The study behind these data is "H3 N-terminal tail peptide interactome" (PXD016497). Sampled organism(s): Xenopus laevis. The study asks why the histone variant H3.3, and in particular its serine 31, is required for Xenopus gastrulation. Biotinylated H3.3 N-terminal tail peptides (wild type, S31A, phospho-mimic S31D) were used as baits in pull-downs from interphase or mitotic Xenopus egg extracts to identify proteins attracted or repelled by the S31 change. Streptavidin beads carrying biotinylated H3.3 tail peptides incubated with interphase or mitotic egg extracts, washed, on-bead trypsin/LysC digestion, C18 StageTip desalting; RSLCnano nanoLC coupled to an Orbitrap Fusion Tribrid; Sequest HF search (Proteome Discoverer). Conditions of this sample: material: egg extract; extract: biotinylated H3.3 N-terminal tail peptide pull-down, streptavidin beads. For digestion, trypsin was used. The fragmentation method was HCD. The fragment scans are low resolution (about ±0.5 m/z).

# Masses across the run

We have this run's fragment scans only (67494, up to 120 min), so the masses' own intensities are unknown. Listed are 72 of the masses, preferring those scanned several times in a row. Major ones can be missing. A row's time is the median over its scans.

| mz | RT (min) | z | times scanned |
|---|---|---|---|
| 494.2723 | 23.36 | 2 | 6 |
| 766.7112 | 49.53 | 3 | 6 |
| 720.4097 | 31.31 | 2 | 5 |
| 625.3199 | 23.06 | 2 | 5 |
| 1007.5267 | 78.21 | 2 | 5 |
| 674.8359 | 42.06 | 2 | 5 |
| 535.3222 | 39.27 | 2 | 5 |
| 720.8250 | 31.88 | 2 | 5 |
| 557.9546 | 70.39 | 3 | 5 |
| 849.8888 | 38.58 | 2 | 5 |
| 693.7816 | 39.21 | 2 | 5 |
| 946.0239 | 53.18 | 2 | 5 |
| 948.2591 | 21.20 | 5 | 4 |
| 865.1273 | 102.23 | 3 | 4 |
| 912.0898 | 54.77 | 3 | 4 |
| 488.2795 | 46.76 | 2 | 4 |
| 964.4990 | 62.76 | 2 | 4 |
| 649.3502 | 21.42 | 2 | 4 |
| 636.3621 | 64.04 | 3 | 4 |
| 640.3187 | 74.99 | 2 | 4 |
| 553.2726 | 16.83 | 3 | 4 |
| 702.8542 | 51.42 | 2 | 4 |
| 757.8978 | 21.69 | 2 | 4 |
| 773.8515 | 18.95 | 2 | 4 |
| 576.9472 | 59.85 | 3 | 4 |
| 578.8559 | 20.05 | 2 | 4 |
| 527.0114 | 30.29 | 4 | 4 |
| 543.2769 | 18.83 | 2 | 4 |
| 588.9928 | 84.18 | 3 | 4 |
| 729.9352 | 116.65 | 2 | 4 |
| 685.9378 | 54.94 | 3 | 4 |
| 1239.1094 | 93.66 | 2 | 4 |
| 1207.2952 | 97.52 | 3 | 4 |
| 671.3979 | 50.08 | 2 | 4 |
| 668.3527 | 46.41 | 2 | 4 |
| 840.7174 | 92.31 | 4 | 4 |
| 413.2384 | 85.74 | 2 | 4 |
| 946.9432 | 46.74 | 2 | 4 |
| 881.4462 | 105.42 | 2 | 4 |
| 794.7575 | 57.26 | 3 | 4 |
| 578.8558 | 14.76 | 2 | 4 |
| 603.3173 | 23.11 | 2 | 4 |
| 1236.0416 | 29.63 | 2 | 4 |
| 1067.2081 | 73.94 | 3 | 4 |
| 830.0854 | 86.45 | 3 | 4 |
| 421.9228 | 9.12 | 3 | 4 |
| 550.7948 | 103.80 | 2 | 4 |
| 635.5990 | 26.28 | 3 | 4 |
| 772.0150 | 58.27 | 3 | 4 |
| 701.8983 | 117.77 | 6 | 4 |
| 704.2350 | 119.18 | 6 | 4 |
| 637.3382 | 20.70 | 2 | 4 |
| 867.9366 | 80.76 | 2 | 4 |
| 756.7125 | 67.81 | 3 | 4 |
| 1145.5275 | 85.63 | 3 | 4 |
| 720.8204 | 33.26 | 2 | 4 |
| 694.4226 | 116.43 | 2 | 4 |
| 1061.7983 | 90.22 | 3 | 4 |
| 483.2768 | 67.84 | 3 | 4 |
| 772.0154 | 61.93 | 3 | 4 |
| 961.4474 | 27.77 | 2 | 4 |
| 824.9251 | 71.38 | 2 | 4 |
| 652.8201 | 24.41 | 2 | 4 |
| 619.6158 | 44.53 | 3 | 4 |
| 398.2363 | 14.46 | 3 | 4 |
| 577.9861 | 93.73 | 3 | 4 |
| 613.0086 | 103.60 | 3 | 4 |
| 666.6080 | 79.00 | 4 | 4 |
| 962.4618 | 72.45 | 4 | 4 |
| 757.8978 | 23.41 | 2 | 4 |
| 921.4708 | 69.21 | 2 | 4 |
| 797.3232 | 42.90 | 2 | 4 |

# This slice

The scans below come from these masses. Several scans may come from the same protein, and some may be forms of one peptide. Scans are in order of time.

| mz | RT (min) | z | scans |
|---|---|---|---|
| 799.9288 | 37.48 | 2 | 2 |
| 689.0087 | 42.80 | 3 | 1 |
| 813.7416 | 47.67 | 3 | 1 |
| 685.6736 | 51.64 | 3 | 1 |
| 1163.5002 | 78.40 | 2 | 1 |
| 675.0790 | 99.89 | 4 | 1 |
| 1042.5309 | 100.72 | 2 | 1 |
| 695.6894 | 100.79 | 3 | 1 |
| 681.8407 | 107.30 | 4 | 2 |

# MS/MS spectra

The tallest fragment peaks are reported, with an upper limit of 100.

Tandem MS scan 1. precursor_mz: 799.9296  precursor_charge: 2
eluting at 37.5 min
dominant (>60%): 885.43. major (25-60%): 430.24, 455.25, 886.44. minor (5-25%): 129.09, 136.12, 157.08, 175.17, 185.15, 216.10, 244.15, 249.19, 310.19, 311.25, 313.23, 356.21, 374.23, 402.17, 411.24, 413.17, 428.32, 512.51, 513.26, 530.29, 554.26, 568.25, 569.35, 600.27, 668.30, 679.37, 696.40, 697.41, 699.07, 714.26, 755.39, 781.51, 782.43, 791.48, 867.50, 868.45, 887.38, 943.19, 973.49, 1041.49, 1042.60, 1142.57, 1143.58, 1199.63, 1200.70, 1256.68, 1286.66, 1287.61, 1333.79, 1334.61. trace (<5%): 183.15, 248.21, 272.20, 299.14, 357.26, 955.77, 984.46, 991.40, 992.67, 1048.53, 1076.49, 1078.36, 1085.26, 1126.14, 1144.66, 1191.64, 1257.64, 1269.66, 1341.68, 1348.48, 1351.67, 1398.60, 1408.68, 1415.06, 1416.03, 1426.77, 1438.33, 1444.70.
Explained peaks: 175.17 = y1 +R; 430.24 = y4 +PSA; 885.43 = y9; 984.46 = y10 +V; 1041.49 = y11 +G; 1142.57 = y12 +T; 1199.63 = y13 +G; 1286.66 = y14 +S; 185.15 = b2 +AL; 313.23 = b3 +Q; 714.26 = b8; 413.17 = y4-17; 867.50 = y9-18; 1269.66 = y14-17; 699.07 = y15-18(2+); 696.40 = b8-18; 530.29 = a6; 157.08 = a2 or y1-18; 886.44 = y9 13C; 1042.60 = y11 13C; 1143.58 = y12 13C; 1200.70 = y13 13C; 1287.61 = y14 13C
Rank 1: ALQSGTGVPTSGIPSAR
Probability correct: 0.99

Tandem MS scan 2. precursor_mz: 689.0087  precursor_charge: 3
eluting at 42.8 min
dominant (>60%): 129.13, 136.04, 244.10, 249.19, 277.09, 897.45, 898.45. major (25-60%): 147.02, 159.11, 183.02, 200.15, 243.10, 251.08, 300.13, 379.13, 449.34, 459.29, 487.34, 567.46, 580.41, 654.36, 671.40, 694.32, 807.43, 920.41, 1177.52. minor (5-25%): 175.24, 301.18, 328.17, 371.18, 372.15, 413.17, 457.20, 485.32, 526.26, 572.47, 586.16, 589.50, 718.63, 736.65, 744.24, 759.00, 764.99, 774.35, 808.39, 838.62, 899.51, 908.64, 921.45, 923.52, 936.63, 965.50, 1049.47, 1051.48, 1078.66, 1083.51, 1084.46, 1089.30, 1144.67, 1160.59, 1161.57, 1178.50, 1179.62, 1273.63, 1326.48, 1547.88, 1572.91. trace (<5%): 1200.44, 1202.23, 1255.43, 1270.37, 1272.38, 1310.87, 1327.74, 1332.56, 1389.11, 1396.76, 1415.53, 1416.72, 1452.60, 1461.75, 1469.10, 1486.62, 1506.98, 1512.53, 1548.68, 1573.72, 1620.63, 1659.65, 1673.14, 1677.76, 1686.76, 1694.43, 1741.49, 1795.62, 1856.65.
Explained peaks: 147.02 = y1 +K; 244.10 = y2 +P; 485.32 = y4 +LK; 243.10 = y4(2+); 671.40 = y6 +GE; 897.45 = y8 +PE; 449.34 = y8(2+); 1083.51 = y10 +GE; 1326.48 = y12 +EN; 774.35 = y14(2+) +GY; 277.09 = b2 +IY; 129.13 = y1-18; 654.36 = y6-17; 764.99 = y14-18(2+); 249.19 = a2; 838.62 = y15(2+) or b15-18(2+); 136.04 = Imm-Y
Rank 1: IYIEGYENGEPEGELKPK
Probability correct: 0.99

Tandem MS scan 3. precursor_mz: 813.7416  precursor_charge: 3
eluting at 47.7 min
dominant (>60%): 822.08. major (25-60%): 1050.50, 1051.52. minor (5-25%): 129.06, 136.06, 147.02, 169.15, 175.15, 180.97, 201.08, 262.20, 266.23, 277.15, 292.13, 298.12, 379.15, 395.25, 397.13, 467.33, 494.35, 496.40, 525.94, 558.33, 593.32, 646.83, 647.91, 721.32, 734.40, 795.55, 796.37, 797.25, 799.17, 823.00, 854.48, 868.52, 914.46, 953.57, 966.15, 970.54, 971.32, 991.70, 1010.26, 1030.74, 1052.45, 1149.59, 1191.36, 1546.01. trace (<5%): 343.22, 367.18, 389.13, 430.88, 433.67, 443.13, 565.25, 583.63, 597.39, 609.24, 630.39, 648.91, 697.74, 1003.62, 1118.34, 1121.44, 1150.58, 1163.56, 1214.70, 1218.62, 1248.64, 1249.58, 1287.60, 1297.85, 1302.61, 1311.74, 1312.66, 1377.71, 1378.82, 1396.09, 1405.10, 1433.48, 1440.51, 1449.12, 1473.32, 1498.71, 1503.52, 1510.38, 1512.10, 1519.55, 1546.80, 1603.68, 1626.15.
Explained peaks: 175.15 = y1 +R; 854.48 = y8; 953.57 = y9 +V; 1050.50 = y10 +P; 525.94 = y10(2+); 1149.59 = y11 +V; 1248.64 = y12 +V; 1377.71 = y13 +E; 822.08 = y16(2+) +PPA; 201.08 = b2 +IS; 565.25 = y5-17; 136.06 = Imm-Y; 1051.52 = y10 13C; 1150.58 = y11 13C; 1249.58 = y12 13C
Rank 1: ISYQSSMPPAEVVPVTNGHNGVR
Probability correct: 0.99

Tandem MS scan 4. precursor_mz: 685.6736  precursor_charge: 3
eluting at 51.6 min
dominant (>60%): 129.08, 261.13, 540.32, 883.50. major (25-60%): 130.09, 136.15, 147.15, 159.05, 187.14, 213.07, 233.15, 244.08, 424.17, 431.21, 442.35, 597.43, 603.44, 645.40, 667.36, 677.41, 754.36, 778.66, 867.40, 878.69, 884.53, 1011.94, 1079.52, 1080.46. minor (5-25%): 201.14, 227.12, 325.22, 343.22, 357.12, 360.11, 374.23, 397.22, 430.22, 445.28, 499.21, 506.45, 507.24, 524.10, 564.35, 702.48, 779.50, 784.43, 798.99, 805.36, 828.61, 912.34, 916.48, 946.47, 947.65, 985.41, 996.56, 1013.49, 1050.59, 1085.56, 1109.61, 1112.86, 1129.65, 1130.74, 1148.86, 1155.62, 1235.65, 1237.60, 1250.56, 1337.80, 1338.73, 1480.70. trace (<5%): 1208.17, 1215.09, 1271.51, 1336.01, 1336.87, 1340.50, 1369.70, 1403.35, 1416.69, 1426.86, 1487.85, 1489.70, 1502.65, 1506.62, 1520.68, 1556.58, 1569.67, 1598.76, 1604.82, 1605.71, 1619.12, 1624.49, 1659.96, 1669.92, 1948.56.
Explained peaks: 147.15 = y1 +K; 261.13 = y2 +N; 424.17 = y3 +Y; 213.07 = y3(2+); 667.36 = y6 +GSV; 754.36 = y7 +S; 867.40 = y8 +I; 1079.52 = y10 +PD; 540.32 = y10(2+); 1235.65 = y12 +GV; 244.08 = b3 +GVS; 343.22 = b4 +V; 430.22 = b5 +S; 1520.68 = y15-17; 227.12 = b3-17; 325.22 = b4-18; 499.21 = b6-18; 1369.70 = b15-18; 1416.69 = a16; 129.08 = a2 or y1-18; 136.15 = Imm-Y; 1080.46 = y10 13C
Rank 1: GVSVSSSNTGVPDISGSVYNK with an M+1 precursor
Probability correct: 0.99

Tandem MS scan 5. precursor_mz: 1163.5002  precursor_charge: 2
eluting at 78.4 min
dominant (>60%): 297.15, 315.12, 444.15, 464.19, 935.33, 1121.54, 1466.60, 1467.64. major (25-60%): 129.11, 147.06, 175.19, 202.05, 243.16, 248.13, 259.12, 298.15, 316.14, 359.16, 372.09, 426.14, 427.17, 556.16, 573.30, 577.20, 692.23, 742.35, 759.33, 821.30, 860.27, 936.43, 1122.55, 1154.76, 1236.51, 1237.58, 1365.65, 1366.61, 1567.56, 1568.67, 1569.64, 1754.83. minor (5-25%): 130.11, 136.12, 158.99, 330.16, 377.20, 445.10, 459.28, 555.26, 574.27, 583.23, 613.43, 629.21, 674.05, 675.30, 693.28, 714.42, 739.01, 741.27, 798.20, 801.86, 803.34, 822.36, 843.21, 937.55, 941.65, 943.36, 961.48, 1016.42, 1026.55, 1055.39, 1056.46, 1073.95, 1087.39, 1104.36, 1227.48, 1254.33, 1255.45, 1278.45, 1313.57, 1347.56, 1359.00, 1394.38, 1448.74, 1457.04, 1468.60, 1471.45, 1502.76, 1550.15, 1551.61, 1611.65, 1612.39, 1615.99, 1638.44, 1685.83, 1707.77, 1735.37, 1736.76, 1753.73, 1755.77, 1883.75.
Explained peaks: 147.06 = y1 +K; 248.13 = y2 +T; 377.20 = y3 +E; 464.19 = y4 +S; 577.20 = y5 +L; 692.23 = y6 +D; 821.30 = y7 +E; 935.33 = y8 +N; 1121.54 = y9 +W; 1236.51 = y10 +D; 1365.65 = y11 +E; 1466.60 = y12 +T; 1567.56 = y13 +T; 1753.73 = y14 +W; 202.05 = b2 +NS; 315.12 = b3 +L; 444.15 = b4 +E; 573.30 = b5 +E; 759.33 = b6 +W; 860.27 = b7 +T; 961.48 = b8 +T; 129.11 = y1-18; 359.16 = y3-18; 675.30 = y6-17; 803.34 = y7-18; 1347.56 = y11-18; 297.15 = b3-18; 426.14 = b4-18; 427.17 = b4-17; 555.26 = b5-18; 556.16 = b5-17; 741.27 = b6-18; 742.35 = b6-17; 943.36 = b8-18; 1154.76 = prec-18(2+); 158.99 = Imm-W; 445.10 = b4 13C; 574.27 = b5 13C; 693.28 = y6 13C; 936.43 = y8 13C; 1122.55 = y9 13C; 1467.64 = y12 13C; 1568.67 = y13 13C
Rank 1: NSLEEWTTEDWNEDLSETK
Probability correct: 0.99

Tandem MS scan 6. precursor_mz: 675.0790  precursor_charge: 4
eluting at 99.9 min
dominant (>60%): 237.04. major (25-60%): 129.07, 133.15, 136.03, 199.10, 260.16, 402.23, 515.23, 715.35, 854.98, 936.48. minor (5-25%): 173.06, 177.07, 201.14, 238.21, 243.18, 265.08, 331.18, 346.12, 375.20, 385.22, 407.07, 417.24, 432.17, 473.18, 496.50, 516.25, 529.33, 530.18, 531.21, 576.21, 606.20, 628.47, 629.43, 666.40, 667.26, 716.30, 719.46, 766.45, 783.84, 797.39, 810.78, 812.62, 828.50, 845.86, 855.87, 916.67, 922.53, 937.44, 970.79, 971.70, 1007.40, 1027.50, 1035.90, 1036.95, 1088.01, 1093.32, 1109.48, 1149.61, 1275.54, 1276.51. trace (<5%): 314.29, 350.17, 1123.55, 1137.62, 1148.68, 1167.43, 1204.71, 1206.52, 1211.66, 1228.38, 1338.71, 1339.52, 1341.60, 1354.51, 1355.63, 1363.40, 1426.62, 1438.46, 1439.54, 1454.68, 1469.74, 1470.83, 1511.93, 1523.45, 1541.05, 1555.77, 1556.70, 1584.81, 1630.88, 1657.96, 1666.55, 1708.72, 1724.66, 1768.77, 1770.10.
Explained peaks: 260.16 = y2 +LK; 375.20 = y3 +D; 432.17 = y4 +G; 529.33 = y5 +P; 666.40 = y6 +H; 1354.51 = y12; 1469.74 = y13 +D; 970.79 = y17(2+); 1035.90 = y18(2+) +E; 265.08 = b2 +TY; 133.15 = b2(2+); 628.47 = b5 +TDF; 1228.38 = b10; 845.86 = b14(2+); 129.07 = y1-18; 243.18 = y2-17; 854.98 = y15-18(2+); 237.04 = a2; 136.03 = Imm-Y; 530.18 = y5 13C; 1355.63 = y12 13C; 1470.83 = y13 13C
Rank 1: TYTDFETLEKDFAEELVHPGDLK
Probability correct: 0.99

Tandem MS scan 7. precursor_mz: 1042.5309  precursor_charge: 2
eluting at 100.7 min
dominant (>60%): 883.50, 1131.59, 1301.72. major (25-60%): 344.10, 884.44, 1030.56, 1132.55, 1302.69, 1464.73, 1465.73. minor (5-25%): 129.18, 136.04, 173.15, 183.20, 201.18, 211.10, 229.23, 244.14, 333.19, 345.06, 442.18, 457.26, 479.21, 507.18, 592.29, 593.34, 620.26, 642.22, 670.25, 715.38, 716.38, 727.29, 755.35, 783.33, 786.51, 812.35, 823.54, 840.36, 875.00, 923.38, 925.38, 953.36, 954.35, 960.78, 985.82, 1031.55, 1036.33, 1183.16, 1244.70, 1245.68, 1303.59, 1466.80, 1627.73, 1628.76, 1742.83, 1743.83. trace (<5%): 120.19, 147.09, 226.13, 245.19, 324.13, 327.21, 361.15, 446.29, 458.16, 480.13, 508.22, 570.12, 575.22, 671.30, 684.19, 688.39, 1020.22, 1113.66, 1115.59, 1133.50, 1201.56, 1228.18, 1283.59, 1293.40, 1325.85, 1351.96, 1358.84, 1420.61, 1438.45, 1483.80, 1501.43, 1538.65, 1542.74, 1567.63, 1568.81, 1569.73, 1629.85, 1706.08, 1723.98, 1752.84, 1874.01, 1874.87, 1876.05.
Explained peaks: 333.19 = y3 +TGR; 446.29 = y4 +L; 715.38 = y7 +PAT; 786.51 = y8 +A; 883.50 = y9 +P; 442.18 = y9(2+); 1030.56 = y10 +F; 1131.59 = y11 +T; 1244.70 = y12 +I; 1301.72 = y13 +G; 1464.73 = y14 +Y; 1627.73 = y15 +Y; 1742.83 = y16 +D; 1874.01 = y17 +M; 211.10 = b2 +LP; 457.26 = b4 +MD; 620.26 = b5 +Y; 783.33 = b6 +Y; 840.36 = b7 +G; 953.36 = b8 +I; 1201.56 = b10 +TF; 1113.66 = y11-18; 324.13 = b3-18; 183.20 = a2; 592.29 = a5; 755.35 = a6; 812.35 = a7; 925.38 = a8; 120.19 = Imm-F; 136.04 = Imm-Y; 458.16 = b4 13C; 716.38 = y7 13C; 884.44 = y9 13C; 1031.55 = y10 13C; 1132.55 = y11 13C; 1245.68 = y12 13C; 1302.69 = y13 13C; 1465.73 = y14 13C; 1628.76 = y15 13C; 1743.83 = y16 13C; 1874.87 = y17 13C
Rank 1: LPMDYYGITFPAPATLTGR
Probability correct: 0.99

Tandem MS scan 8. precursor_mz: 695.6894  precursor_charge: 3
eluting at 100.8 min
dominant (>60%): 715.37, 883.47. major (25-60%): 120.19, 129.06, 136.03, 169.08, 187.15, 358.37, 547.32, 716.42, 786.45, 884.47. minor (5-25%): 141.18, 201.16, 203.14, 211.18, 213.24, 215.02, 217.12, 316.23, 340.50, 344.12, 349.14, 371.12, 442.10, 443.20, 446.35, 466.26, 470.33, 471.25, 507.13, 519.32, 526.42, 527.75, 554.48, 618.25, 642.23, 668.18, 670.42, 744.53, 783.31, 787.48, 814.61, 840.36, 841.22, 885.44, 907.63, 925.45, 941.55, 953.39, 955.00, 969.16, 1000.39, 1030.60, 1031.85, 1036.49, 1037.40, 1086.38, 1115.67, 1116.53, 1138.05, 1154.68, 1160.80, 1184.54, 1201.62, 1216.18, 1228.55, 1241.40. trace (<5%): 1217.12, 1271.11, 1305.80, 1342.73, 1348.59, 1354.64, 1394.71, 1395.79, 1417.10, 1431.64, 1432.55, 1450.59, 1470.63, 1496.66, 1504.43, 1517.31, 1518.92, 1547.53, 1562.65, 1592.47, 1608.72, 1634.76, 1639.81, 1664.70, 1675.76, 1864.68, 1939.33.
Explained peaks: 446.35 = y4; 547.32 = y5 +T; 618.25 = y6 +A; 715.37 = y7 +P; 358.37 = y7(2+); 786.45 = y8 +A; 883.47 = y9 +P; 442.10 = y9(2+); 1030.60 = y10 +F; 814.61 = y15(2+); 211.18 = b2 +LP; 783.31 = b6; 840.36 = b7 +G; 953.39 = b8 +I; 527.75 = b9(2+) +T; 1201.62 = b10 +F; 316.23 = y3-17; 1036.49 = b9-18; 925.45 = a8; 120.19 = Imm-F; 136.03 = Imm-Y; 716.42 = y7 13C; 787.48 = y8 13C; 884.47 = y9 13C
Rank 1: LPMDYYGITFPAPATLTGR with an M+1 precursor
Probability correct: 0.99

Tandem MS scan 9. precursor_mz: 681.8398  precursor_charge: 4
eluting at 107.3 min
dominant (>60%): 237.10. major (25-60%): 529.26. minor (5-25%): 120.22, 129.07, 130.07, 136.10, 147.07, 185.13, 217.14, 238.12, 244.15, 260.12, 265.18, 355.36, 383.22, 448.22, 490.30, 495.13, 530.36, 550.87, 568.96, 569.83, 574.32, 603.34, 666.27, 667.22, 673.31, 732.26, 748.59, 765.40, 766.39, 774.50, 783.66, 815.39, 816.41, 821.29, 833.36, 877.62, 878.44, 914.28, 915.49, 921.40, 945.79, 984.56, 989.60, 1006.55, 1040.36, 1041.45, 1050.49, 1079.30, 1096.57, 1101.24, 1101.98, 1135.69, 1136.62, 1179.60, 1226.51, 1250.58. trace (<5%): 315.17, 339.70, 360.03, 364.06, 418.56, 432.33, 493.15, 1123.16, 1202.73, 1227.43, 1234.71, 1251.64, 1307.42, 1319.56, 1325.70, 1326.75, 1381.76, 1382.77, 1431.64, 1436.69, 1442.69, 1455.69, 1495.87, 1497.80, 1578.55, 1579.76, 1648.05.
Explained peaks: 147.07 = y1 +K; 260.12 = y2 +L; 432.33 = y4 +GD; 529.26 = y5 +P; 666.27 = y6 +H; 765.40 = y7 +V; 383.22 = y7(2+); 878.44 = y8 +L; 1006.55 = y9 +Q; 1135.69 = y10 +E; 1234.71 = y11 +V; 1381.76 = y12 +F; 877.62 = y15(2+) +EKD; 984.56 = y17(2+) +TL; 129.07 = y1-18; 237.10 = a2; 265.18 = y5(2+) or b2; 136.10 = Imm-Y; 530.36 = y5 13C; 667.22 = y6 13C; 1382.77 = y12 13C
Rank 1: TYTDFETLEKDFVEQLVHPGDLK
Probability correct: 0.99

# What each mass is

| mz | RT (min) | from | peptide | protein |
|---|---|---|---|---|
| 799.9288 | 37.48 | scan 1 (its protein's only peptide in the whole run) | ALQSGTGVPTSGIPSAR | Uncharacterized protein (A0A974C7A6) (rests on one peptide) |
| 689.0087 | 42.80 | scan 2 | IYIEGYENGEPEGELKPK | yars1 |
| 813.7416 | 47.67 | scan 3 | ISYQSSMPPAEVVPVTNGHNGVR | UBA domain-containing protein (A0A974BQT3) |
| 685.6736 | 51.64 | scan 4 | GVSVSSSNTGVPDISGSVYNK with an M+1 precursor | UBA domain-containing protein (A0A974BQT3) |
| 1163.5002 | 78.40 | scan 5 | NSLEEWTTEDWNEDLSETK | UBA domain-containing protein (A0A974BQT3) |
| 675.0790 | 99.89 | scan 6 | TYTDFETLEKDFAEELVHPGDLK | yars1 |
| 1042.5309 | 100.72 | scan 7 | LPMDYYGITFPAPATLTGR | UBA domain-containing protein (A0A974BQT3) |
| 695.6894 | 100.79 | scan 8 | LPMDYYGITFPAPATLTGR with an M+1 precursor | UBA domain-containing protein (A0A974BQT3) |
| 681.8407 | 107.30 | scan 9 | TYTDFETLEKDFVEQLVHPGDLK | a variant or close relative of yars1 |

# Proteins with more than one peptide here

- Scans 2, 6 and 9: 3 peptides of Tyrosine--tRNA ligase, cytoplasmic (yars1, Q7ZX51) or of its close relatives.
- Scans 3, 4, 5, 7 and 8: 4 peptides of UBA domain-containing protein (XELAEV_18000138mg, A0A974BQT3). These scans cover residues 307-325, 672-694, 897-915 and 1067-1087 of its 1184 residues.